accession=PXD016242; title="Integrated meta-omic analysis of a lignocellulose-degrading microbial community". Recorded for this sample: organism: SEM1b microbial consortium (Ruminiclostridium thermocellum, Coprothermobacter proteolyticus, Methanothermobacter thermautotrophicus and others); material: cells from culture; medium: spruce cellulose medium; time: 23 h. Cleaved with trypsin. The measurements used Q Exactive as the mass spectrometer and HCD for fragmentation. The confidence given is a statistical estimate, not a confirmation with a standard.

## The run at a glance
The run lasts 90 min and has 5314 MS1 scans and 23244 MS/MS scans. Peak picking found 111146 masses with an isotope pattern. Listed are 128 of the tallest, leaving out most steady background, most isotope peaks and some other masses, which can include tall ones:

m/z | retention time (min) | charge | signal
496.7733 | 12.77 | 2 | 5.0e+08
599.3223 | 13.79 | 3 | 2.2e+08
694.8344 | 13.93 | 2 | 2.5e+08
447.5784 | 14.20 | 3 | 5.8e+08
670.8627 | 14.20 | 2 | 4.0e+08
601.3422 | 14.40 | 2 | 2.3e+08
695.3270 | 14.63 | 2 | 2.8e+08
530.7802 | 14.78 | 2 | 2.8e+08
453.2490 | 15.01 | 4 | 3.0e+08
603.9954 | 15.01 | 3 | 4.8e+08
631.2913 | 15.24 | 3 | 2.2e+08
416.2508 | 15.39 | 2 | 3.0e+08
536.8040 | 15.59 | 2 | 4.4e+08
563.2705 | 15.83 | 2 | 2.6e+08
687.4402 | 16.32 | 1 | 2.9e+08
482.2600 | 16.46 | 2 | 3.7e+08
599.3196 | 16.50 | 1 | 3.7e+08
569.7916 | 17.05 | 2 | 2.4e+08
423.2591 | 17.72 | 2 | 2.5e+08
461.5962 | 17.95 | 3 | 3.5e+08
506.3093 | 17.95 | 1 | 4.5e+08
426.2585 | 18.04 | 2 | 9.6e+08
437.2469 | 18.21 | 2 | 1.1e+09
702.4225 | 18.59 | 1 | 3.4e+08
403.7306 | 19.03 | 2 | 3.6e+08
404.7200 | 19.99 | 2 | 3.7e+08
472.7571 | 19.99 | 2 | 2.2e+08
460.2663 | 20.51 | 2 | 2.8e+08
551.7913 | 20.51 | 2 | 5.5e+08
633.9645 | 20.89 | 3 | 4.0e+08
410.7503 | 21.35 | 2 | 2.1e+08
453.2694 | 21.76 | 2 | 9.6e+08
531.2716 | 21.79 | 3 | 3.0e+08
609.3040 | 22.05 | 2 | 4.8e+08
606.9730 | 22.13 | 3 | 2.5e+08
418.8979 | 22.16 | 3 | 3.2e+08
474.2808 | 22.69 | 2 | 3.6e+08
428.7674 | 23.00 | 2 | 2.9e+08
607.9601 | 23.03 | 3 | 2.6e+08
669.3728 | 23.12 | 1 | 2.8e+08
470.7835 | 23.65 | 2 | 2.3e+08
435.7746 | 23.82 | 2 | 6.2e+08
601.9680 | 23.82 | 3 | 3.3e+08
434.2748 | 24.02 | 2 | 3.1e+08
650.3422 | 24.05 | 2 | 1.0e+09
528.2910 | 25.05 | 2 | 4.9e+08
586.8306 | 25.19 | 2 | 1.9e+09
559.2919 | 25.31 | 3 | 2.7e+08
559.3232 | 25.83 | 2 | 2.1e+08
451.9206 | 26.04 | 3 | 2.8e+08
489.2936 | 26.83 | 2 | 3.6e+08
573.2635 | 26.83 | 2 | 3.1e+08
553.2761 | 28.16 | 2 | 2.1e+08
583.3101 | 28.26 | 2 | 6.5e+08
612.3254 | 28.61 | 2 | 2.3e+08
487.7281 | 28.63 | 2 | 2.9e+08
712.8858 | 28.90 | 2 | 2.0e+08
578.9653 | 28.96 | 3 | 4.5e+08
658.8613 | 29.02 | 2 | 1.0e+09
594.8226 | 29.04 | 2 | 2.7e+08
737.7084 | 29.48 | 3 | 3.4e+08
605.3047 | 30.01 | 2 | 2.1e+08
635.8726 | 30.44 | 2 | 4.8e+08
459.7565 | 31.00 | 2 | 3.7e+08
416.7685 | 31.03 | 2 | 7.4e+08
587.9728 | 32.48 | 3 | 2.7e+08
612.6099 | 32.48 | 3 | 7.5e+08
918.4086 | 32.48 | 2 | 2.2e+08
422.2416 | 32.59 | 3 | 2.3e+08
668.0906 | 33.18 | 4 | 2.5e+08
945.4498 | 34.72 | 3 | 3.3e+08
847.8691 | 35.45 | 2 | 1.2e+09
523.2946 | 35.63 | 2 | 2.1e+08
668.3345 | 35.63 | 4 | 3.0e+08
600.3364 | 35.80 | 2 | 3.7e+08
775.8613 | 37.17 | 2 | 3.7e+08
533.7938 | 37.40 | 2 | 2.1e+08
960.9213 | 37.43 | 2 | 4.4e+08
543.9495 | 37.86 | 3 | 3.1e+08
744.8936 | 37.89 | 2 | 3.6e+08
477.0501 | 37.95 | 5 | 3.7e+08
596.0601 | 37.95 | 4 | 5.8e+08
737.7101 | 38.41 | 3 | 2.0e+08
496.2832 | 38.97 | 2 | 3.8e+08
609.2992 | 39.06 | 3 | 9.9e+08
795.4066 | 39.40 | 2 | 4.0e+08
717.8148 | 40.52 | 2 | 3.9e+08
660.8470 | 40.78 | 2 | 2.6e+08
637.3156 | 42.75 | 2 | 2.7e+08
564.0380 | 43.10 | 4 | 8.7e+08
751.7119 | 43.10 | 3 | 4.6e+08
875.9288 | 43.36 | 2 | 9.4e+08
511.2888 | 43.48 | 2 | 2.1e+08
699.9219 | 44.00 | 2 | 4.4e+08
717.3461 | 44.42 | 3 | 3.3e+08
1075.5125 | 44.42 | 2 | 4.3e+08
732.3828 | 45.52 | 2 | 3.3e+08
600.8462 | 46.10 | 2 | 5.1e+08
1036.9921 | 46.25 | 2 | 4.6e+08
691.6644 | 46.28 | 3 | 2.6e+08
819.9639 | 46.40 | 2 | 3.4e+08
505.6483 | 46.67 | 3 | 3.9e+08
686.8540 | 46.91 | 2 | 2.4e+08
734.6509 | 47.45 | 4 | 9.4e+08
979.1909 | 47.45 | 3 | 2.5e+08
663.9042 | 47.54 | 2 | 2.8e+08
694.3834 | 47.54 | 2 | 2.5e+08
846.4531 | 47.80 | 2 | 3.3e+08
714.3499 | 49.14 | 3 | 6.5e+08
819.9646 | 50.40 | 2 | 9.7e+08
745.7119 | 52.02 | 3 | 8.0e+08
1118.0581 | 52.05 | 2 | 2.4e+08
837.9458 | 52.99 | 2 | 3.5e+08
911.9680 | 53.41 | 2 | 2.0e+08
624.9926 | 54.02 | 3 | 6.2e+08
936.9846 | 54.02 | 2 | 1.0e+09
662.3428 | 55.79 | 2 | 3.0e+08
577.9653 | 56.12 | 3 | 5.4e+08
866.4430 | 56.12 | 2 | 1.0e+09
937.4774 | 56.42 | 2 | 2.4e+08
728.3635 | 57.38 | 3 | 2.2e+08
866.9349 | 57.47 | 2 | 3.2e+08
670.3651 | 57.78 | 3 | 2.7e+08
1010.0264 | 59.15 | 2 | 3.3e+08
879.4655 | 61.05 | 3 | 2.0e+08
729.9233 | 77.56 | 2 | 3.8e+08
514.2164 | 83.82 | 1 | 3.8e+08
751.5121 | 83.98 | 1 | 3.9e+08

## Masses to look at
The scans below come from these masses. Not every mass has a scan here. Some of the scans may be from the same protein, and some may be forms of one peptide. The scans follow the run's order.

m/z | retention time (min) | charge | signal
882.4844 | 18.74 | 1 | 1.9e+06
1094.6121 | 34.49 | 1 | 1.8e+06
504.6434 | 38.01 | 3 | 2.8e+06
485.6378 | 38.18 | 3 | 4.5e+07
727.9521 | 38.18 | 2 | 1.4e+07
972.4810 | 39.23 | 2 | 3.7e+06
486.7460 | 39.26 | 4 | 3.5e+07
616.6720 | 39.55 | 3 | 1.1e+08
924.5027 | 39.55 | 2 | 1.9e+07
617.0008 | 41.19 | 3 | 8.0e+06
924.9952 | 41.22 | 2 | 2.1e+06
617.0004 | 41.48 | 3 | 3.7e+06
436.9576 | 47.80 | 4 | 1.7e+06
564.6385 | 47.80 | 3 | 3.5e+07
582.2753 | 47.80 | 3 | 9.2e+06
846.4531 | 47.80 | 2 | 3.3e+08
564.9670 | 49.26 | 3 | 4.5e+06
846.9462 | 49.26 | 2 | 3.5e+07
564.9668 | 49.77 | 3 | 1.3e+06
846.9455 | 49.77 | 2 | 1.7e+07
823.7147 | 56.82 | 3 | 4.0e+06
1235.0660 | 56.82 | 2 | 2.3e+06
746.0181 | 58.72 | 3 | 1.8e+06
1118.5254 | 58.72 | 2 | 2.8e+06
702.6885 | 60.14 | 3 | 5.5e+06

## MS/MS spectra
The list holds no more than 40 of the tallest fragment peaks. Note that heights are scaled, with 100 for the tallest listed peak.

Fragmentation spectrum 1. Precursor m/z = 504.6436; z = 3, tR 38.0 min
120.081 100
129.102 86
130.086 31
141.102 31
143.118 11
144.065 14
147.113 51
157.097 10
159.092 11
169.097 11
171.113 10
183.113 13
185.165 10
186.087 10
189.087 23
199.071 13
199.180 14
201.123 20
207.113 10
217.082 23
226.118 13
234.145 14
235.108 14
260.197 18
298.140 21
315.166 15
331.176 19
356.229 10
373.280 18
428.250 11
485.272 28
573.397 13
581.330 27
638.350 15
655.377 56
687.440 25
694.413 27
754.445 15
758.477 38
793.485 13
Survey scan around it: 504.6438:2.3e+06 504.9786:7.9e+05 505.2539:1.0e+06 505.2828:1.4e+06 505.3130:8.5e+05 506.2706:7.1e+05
Peak assignments:
ion	m/z
y1 +K	147.113
y2 +I	260.197
y3 +L	373.280
y5 +SI	573.397
y6 +N	687.440
y7 +A	758.477
b3 +K[Carbamidomethyl]GI	356.229
b4 +E	485.272
b6 +LG	655.377
b7 +V	754.445
y1-18	129.102
y1-17	130.086
b2-17	226.118
b5-17	581.330
b6-17	638.350
NSI internal	315.166
NSIL internal	428.250
Candidates, best first: {"K[Carbamidomethyl]GIELGVANSILIK": "70%"}

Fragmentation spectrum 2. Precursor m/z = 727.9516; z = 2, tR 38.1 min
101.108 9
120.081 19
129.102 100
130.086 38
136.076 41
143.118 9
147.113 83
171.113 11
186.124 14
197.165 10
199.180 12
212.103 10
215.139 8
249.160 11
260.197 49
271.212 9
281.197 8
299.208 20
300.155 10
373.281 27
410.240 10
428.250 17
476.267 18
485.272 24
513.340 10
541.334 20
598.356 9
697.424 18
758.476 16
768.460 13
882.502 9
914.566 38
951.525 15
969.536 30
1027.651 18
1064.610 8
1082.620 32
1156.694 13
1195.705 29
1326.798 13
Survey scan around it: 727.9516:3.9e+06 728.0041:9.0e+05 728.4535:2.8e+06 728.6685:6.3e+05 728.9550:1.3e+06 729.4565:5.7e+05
Peak assignments:
ion	m/z
y1 +K	147.113
y2 +I	260.197
y3 +L	373.281
y7	758.476
y9 +GV	914.566
y10 +L	1027.651
y11 +E	1156.694
y13 +GI	1326.798
b2 +KG	186.124
b3 +I	299.208
b4 +E	428.250
b5 +L	541.334
b6 +G	598.356
b7 +V	697.424
b8 +A	768.460
b9 +N	882.502
b10 +S	969.536
b10^2	485.272
b11 +I	1082.620
b12 +L	1195.705
y1-18	129.102
y1-17	130.086
b3-18	281.197
b4-18	410.240
b10-18	951.525
b10-18^2	476.267
b11-18	1064.610
a1	101.108
a3	271.212
a5	513.340
GI-28 internal	143.118
GI internal	171.113
GIE internal	300.155
Candidates, best first: {"KGIELGVANSILIK": "99%"}

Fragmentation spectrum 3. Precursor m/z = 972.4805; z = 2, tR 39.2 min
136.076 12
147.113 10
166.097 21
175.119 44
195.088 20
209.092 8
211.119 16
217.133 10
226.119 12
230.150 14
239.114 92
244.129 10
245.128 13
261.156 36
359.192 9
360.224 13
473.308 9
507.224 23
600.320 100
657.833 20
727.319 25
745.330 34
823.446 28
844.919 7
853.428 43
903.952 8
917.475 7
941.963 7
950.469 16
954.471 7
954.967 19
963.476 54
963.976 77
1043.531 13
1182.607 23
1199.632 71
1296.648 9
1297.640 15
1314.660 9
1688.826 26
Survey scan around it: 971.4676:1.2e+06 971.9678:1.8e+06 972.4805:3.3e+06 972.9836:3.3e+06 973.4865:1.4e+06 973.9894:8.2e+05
Peak assignments:
ion	m/z
y1 +K	147.113
y2 +N	261.156
y3 +V	360.224
y4 +L	473.308
y7 +WEE	917.475
b2 +TK	230.150
b3 +E	359.192
y2-17	244.129
immonium Y	136.076
Candidates, best first: {"TKEEM[Oxidation]INYWEELVNK selected as M+2": "85%"}

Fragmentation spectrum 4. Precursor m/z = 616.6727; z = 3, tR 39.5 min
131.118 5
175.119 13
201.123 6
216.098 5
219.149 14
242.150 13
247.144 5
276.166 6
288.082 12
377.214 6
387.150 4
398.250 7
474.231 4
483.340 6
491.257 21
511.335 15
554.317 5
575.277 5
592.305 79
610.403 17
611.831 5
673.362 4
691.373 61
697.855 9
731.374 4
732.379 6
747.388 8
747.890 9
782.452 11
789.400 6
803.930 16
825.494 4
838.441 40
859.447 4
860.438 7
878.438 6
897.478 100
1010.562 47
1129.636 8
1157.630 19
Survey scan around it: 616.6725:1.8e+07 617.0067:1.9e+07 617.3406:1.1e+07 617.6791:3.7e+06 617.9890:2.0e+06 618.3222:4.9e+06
Peak assignments:
ion	m/z
y1 +R	175.119
y2 +T	276.166
y3 +T	377.214
y4 +N	491.257
y5 +T	592.305
y6 +V	691.373
y7 +F	838.441
b3 +RIQ	398.250
b4 +L	511.335
b5 +V	610.403
b7 +GD	782.452
b8 +D	897.478
b9 +L	1010.562
b10 +F	1157.630
y4-17	474.231
y5-17	575.277
y6-18	673.362
a4	483.340
a10	1129.636
VT internal	201.123
TN internal	216.098
FV-28 internal	219.149
IQ internal	242.150
FV internal	247.144
GDD internal	288.082
VGDD internal	387.150
Candidates, best first: {"RIQLVGDDLFVTNTTR": "99%"}

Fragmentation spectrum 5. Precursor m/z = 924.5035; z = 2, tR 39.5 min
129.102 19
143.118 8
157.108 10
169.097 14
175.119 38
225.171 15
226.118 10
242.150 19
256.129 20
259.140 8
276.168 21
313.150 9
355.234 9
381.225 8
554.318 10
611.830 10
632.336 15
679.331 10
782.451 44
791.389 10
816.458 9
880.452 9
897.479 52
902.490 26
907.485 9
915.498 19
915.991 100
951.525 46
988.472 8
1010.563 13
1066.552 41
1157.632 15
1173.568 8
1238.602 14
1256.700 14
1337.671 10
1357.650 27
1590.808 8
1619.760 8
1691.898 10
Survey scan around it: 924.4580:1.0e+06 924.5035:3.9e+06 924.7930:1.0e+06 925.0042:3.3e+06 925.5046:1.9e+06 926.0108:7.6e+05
Same neutral mass as scan 4, at another charge and at about the same time. Shared peaks include that scan's b7, b8, b9, b10, y1 and y2.
Peak assignments:
ion	m/z
y1 +R	175.119
y2 +T	276.168
y8	951.525
y9 +D	1066.552
y11 +GD	1238.602
y12 +V	1337.671
y15 +IQL	1691.898
b7	782.451
b8 +D	897.479
b9 +L	1010.563
b10 +F	1157.632
b11 +V	1256.700
y1-18	157.108
y2-17	259.140
b3-17	381.225
b8-17	880.452
precursor-18^2	915.498
precursor-17^2	915.991
IQ internal	242.150
IQL internal	355.234
Candidates, best first: {"RIQLVGDDLFVTNTTR": "99%"}

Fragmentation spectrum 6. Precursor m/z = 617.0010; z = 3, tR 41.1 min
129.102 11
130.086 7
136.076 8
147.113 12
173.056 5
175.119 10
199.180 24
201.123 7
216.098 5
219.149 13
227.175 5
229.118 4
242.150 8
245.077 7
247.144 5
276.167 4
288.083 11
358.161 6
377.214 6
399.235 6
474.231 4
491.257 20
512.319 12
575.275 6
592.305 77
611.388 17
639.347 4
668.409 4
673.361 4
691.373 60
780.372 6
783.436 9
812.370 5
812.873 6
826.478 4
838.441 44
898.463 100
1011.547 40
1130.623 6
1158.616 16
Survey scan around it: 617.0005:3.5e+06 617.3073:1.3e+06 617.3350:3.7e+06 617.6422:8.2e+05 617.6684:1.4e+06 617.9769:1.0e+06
Relative to scan 4, this peptide measures about 0.98 Da heavier. The peaks in common include scan 4's y1, y2, y3, y4, y5, y6 and y7. Moved by the same mass: scan 4's b3 to 399.235, b4 to 512.319, b5 to 611.388, b7 to 783.436, b8 to 898.463.
Peak assignments:
ion	m/z
y1 +R	175.119
y2 +T	276.167
y3 +T	377.214
y4 +N	491.257
y5 +T	592.305
y6 +V	691.373
y7 +F	838.441
b3 +RIQ[Deamidated]	399.235
b4 +L	512.319
b5 +V	611.388
b6 +G	668.409
b7 +D	783.436
b8 +D	898.463
b9 +L	1011.547
b10 +F	1158.616
y4-17	474.231
y5-17	575.275
y6-18	673.361
a10	1130.623
GD internal	173.056
VT internal	201.123
TN internal	216.098
FV-28 internal	219.149
DL internal	229.118
FV internal	247.144
GDD internal	288.083
Candidates, best first: {"RIQ[Deamidated]LVGDDLFVTNTTR": "90%"}

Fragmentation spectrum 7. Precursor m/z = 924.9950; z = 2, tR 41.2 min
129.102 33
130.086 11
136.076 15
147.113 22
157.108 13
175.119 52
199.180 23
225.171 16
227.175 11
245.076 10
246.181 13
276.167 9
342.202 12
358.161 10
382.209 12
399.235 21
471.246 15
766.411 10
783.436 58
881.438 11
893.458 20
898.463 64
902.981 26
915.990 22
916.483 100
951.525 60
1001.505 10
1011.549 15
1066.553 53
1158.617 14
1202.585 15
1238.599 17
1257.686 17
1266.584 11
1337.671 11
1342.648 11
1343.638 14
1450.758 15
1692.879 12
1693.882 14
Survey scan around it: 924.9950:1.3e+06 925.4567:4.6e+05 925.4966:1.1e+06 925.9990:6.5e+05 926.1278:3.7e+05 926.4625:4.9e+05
Same neutral mass as scan 6, in a different charge state and at about the same time. Recurring here: scan 6's b3, b7, b8, b9, b10, y1 and y2.
Peak assignments:
ion	m/z
y1 +R	175.119
y2 +T	276.167
y8	951.525
y9 +D	1066.553
y11 +GD	1238.599
y12 +V	1337.671
y13 +L	1450.758
y15 +IQ[Deamidated]	1692.879
b3 +RIQ[Deamidated]	399.235
b7	783.436
b8 +D	898.463
b9 +L	1011.549
b10 +F	1158.617
b11 +V	1257.686
y1-18	157.108
b3-17	382.209
b7-17	766.411
b8-17	881.438
precursor-18^2	915.990
precursor-17^2	916.483
Q[Deamidated]LV internal	342.202
y15 iso1	1693.882
Candidates, best first: {"RIQ[Deamidated]LVGDDLFVTNTTR": "95%"}

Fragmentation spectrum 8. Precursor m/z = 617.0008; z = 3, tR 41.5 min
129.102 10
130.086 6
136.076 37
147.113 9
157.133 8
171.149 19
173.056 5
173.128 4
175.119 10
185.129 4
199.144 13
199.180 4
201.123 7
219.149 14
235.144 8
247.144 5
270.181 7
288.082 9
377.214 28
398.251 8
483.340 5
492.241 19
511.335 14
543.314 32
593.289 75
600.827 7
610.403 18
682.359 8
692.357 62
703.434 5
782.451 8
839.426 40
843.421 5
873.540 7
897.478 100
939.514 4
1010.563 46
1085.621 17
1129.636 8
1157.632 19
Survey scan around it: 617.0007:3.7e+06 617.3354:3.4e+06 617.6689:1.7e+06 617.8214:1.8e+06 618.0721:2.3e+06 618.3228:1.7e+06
Against scan 4, this peptide measures about 0.98 Da heavier. Recurring here: scan 4's b4, b5, b7, b8, b9, b10, y1 and y3. Shifted by that mass: scan 4's y4 to 492.241, y5 to 593.289, y6 to 692.357, y7 to 839.426.
Peak assignments:
ion	m/z
y1 +R	175.119
y3 +TT	377.214
y4 +N[Deamidated]	492.241
y5 +T	593.289
y6 +V	692.357
y7 +F	839.426
b3 +RIQ	398.251
b4 +L	511.335
b5 +V	610.403
b7 +GD	782.451
b8 +D	897.478
b9 +L	1010.563
b10 +F	1157.632
a4	483.340
a10	1129.636
GD internal	173.056
VT-28 internal	173.128
VT internal	201.123
FV-28 internal	219.149
FV internal	247.144
LVG internal	270.181
GDD internal	288.082
Candidates, best first: {"RIQLVGDDLFVTN[Deamidated]TTR": "99%"}

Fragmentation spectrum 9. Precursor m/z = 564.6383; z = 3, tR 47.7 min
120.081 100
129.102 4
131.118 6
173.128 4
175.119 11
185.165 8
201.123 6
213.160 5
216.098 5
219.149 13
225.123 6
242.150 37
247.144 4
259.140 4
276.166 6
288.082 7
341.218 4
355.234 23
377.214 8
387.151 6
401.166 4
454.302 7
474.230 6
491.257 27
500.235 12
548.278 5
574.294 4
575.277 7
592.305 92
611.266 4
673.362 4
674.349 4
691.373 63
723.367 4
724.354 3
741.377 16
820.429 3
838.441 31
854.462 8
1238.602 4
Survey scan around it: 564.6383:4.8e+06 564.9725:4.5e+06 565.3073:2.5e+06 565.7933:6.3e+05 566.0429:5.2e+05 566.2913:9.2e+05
Against scan 5, this peptide measures about 156.10 Da lighter. Shared peaks include scan 5's y1, y2 and y11. Moved by the same mass: scan 5's b8 to 741.377 (b7 here), b9 to 854.462 (b8 here).
Peak assignments:
ion	m/z
y1 +R	175.119
y2 +T	276.166
y3 +T	377.214
y4 +N	491.257
y5 +T	592.305
y6 +V	691.373
y7 +F	838.441
y11	1238.602
b2 +IQ	242.150
b3 +L	355.234
b4 +V	454.302
b7 +GDD	741.377
b8 +L	854.462
y2-17	259.140
y4-17	474.230
y5-18	574.294
y5-17	575.277
y6-18	673.362
y6-17	674.349
y7-18	820.429
b2-17	225.123
b7-18	723.367
b7-17	724.354
VT-28 internal	173.128
LV-28 internal	185.165
VT internal	201.123
LV internal	213.160
TN internal	216.098
FV-28 internal	219.149
FV internal	247.144
GDD internal	288.082
QLV internal	341.218
VGDD internal	387.151
GDDL internal	401.166
immonium F	120.081
Candidates, best first: {"IQLVGDDLFVTNTTR": "99%"}

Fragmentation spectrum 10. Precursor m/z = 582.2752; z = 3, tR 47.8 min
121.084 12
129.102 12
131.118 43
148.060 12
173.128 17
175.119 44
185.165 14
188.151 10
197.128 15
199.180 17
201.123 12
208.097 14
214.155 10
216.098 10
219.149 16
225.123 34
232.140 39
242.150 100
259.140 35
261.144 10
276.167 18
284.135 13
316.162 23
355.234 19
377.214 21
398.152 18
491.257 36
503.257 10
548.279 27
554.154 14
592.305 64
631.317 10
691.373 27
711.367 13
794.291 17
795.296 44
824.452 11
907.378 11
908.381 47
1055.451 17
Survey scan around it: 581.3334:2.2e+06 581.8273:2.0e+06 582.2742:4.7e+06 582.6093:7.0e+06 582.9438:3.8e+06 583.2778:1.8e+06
Relative to scan 9, the neutral mass is about 52.91 Da heavier. Shared peaks include scan 9's b2, b3, y1, y2, y3, y4, y5 and y6. Moved by the same mass: scan 9's b7 to 794.291, b8 to 907.378.
Peak assignments:
ion	m/z
y1 +R	175.119
y2 +T	276.167
y3 +T	377.214
y4 +N	491.257
y5 +T	592.305
y6 +V	691.373
b2 +IQ	242.150
b3 +L	355.234
b7	794.291
b8 +L	907.378
y2-17	259.140
b2-17	225.123
a2	214.155
VT-28 internal	173.128
VT internal	201.123
TN internal	216.098
Candidates, best first: {"IQLVGDDLFVTNTTR with an iron(III) ion in place of three protons (+52.911 Da) (unlocalised)": "90%"}

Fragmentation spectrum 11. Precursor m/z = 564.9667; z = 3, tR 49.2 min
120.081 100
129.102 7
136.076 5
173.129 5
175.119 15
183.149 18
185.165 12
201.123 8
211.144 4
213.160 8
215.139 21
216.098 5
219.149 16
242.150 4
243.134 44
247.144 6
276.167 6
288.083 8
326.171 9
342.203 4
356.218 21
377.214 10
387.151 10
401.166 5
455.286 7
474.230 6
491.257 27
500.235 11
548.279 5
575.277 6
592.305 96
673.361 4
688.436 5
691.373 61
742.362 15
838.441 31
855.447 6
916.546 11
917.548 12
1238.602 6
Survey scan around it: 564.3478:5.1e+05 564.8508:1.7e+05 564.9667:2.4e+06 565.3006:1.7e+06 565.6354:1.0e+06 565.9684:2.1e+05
Against scan 9, the neutral mass is about 0.99 Da heavier. The peaks in common include scan 9's y1, y2, y3, y4, y5, y6, y7 and y11. Moved by the same mass: scan 9's b2 to 243.134, b3 to 356.218, b4 to 455.286, b7 to 742.362, b8 to 855.447.
Peak assignments:
ion	m/z
y1 +R	175.119
y2 +T	276.167
y3 +T	377.214
y4 +N	491.257
y5 +T	592.305
y6 +V	691.373
y7 +F	838.441
y11	1238.602
b2 +IQ[Deamidated]	243.134
b3 +L	356.218
b4 +V	455.286
b7 +GDD	742.362
b8 +L	855.447
y4-17	474.230
y5-17	575.277
y6-18	673.361
a2	215.139
VT-28 internal	173.129
LV-28 internal	185.165
VT internal	201.123
LV internal	213.160
TN internal	216.098
FV-28 internal	219.149
FV internal	247.144
GDD internal	288.083
Q[Deamidated]LV internal	342.203
VGDD internal	387.151
GDDL internal	401.166
immonium F	120.081
Candidates, best first: {"IQ[Deamidated]LVGDDLFVTNTTR": "98%"}

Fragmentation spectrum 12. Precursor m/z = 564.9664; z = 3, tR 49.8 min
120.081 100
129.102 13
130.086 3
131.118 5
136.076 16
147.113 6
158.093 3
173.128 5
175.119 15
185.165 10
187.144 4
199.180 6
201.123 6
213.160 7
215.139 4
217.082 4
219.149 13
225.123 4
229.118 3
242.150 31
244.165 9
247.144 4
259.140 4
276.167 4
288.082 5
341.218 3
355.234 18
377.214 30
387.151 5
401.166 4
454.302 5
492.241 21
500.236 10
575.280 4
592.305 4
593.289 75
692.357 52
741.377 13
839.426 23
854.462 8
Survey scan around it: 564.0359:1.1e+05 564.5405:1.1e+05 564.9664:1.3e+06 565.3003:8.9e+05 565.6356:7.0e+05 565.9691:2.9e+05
Same precursor as scan 11. A modification may sit on another residue here, which would move the fragments between the two sites. Shared peaks include scan 11's y1, y2 and y3.
Peak assignments:
ion	m/z
y1 +R	175.119
y2 +T	276.167
y3 +T	377.214
y4 +N[Deamidated]	492.241
y5 +T	593.289
y6 +V	692.357
y7 +F	839.426
b2 +IQ	242.150
b3 +L	355.234
b4 +V	454.302
b7 +GDD	741.377
b8 +L	854.462
y1-17	158.093
y2-17	259.140
y5-18	575.280
b2-17	225.123
VT-28 internal	173.128
LV-28 internal	185.165
VT internal	201.123
LV internal	213.160
TN[Deamidated] internal	217.082
FV-28 internal	219.149
DL internal	229.118
FV internal	247.144
GDD internal	288.082
QLV internal	341.218
VGDD internal	387.151
GDDL internal	401.166
immonium F	120.081
Candidates, best first: {"IQLVGDDLFVTN[Deamidated]TTR": "99%"}

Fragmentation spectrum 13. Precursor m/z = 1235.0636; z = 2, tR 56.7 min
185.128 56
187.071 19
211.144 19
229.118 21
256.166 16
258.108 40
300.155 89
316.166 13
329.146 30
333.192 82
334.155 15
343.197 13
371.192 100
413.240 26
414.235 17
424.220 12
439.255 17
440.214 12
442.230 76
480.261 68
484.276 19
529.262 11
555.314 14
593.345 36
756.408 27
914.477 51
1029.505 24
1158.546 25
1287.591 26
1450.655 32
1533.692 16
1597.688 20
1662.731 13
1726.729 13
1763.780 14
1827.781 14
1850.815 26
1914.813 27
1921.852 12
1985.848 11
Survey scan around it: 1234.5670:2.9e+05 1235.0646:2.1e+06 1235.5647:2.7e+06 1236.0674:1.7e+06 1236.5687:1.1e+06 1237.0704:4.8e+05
Peak assignments:
ion	m/z
y2 +WK	333.192
y3 +F	480.261
y4 +L	593.345
y5 +Y	756.408
y7 +GT	914.477
y8 +D	1029.505
y9 +E	1158.546
y10 +Q[Deamidated]	1287.591
y11 +Y	1450.655
y12 +M[Oxidation]	1597.688
y13 +E	1726.729
y14 +T	1827.781
y15 +S	1914.813
y16 +A	1985.848
b2 +LA	185.128
b4 +ID	413.240
b5 +A	484.276
b6 +A	555.314
y2-17	316.166
y12-64	1533.692
y13-64	1662.731
y14-64	1763.780
y15-64	1850.815
y16-64	1921.852
DA internal	187.071
ID internal	229.118
DAA internal	258.108
AID internal	300.155
FW internal	334.155
AIDA internal	371.192
YLF internal	424.220
Candidates, best first: {"LAIDAASTEM[Oxidation]YQ[Deamidated]EDGTYLFWK": "98%"}

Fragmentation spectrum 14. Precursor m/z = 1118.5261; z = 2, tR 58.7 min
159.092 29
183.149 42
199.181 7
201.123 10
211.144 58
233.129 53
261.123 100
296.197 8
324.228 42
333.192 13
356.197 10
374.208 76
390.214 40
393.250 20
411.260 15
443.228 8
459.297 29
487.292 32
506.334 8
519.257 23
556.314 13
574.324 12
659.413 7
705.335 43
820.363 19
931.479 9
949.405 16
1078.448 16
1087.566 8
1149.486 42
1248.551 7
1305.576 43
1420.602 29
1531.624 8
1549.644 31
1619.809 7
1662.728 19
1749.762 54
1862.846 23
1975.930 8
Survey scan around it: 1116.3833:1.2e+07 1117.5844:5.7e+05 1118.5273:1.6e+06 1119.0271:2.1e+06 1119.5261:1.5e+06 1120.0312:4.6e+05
Peak assignments:
ion	m/z
y2 +WK	333.192
y3 +G	390.214
y4 +E	519.257
y5 +W	705.335
y6 +D	820.363
y7 +E	949.405
y8 +E	1078.448
y9 +A	1149.486
y10 +V	1248.551
y11 +G	1305.576
y12 +D	1420.602
y13 +E	1549.644
y14 +L	1662.728
y15 +S	1749.762
y16 +I	1862.846
y17 +I	1975.930
b2 +YP	261.123
b3 +I	374.208
b4 +I	487.292
b5 +S	574.324
b8 +LED	931.479
b10 +GV	1087.566
y13-18	1531.624
b3-18	356.197
b5-18	556.314
a2	233.129
a4	459.297
PI-28 internal	183.149
IS internal	201.123
PI internal	211.144
PII internal	324.228
PIIS internal	411.260
immonium W	159.092
Candidates, best first: {"YPIISLEDGVAEEDWEGWK": "99%"}

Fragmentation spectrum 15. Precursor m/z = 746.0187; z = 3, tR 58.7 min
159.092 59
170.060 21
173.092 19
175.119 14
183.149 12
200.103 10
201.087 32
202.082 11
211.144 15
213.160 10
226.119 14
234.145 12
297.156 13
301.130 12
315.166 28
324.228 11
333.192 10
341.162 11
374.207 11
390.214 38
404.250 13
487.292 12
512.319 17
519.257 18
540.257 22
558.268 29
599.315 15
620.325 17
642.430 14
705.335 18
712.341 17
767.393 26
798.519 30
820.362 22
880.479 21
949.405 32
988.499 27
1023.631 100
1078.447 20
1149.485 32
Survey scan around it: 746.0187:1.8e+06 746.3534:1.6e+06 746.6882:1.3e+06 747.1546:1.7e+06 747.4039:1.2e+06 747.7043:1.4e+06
Same neutral mass as scan 14, in a different charge state and at about the same time. Shared peaks include that scan's y2, y3, y4, y5, y6, y7, y8 and y9.
Peak assignments:
ion	m/z
y2 +WK	333.192
y3 +G	390.214
y4 +E	519.257
y5 +W	705.335
y6 +D	820.362
y7 +E	949.405
y8 +E	1078.447
y9 +A	1149.485
b3 +YPI	374.207
b4 +I	487.292
b9	988.499
PII internal	324.228
immonium W	159.092
Candidates, best first: {"YPIISLEDGVAEEDWEGWK": "99%"}

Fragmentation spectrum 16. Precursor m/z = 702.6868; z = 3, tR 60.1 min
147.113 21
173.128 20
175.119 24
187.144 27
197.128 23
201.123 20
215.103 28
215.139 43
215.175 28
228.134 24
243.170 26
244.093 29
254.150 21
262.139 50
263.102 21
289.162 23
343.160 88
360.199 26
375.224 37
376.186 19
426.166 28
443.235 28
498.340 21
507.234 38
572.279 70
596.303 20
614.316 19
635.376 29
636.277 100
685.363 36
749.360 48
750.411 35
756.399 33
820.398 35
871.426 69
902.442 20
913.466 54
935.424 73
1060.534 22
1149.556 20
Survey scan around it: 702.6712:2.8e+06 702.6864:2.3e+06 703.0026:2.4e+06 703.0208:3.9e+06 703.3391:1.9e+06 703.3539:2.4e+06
Peak assignments:
ion	m/z
y1 +R	175.119
y2 +N	289.162
y3 +A	360.199
y4 +M[Oxidation]	507.234
y5 +E	636.277
y6 +I	749.360
y7 +A	820.398
y8 +D	935.424
y10 +TL	1149.556
b2 +VN[Deamidated]	215.103
b3 +Q	343.160
b6 +IGT	614.316
y4-64	443.235
y5-64	572.279
y6-64	685.363
y7-64	756.399
y8-64	871.426
b6-18	596.303
Candidates, best first: {"VN[Deamidated]QIGTLTETLDAIEM[Oxidation]ANR": "95%"}

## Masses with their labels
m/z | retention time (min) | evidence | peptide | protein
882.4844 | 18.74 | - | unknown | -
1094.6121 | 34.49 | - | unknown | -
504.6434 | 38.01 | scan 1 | K[Carbamidomethyl]GIELGVANSILIK (uncertain) | eno, if the peptide is right
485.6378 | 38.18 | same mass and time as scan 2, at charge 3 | KGIELGVANSILIK | eno
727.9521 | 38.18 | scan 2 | KGIELGVANSILIK | eno
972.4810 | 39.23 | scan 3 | TKEEM[Oxidation]INYWEELVNK selected as M+2 | eno
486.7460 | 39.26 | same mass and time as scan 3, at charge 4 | TKEEM[Oxidation]INYWEELVNK selected as M+2 | eno
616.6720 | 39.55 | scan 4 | RIQLVGDDLFVTNTTR | eno
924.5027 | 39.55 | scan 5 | RIQLVGDDLFVTNTTR | eno
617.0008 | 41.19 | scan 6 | RIQ[Deamidated]LVGDDLFVTNTTR | eno
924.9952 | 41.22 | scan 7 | RIQ[Deamidated]LVGDDLFVTNTTR | eno
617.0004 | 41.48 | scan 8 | RIQLVGDDLFVTN[Deamidated]TTR | eno
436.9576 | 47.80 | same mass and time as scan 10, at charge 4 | IQLVGDDLFVTNTTR and an iron(III) ion in place of three protons (+52.911 Da), position not fixed by the fragments | eno
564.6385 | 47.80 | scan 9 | IQLVGDDLFVTNTTR | eno
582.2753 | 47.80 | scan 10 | IQLVGDDLFVTNTTR with an iron(III) ion in place of three protons (+52.911 Da); the site is not settled | eno
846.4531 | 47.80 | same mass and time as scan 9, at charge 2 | IQLVGDDLFVTNTTR | eno
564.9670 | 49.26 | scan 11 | IQ[Deamidated]LVGDDLFVTNTTR | eno
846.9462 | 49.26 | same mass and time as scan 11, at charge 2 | IQ[Deamidated]LVGDDLFVTNTTR | eno
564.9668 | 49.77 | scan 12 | IQLVGDDLFVTN[Deamidated]TTR | eno
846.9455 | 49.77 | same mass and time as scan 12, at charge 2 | IQLVGDDLFVTN[Deamidated]TTR | eno
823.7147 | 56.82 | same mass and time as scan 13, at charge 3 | LAIDAASTEM[Oxidation]YQ[Deamidated]EDGTYLFWK | eno
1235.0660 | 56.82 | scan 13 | LAIDAASTEM[Oxidation]YQ[Deamidated]EDGTYLFWK | eno
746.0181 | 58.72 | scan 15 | YPIISLEDGVAEEDWEGWK | eno
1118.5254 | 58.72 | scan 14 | YPIISLEDGVAEEDWEGWK | eno
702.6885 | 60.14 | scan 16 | VN[Deamidated]QIGTLTETLDAIEM[Oxidation]ANR | eno

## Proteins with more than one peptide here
- Scans 2, 3, 4, 5, 6, 7, 8, 9, 10, 11, 12, 13, 14, 15 and 16: 7 peptides of Enolase (eno, A3DBQ5, Acetivibrio thermocellus). These scans cover residues 242-262, 268-301, 310-325 and 328-360 of its 433 residues. Scan 1 may belong here too.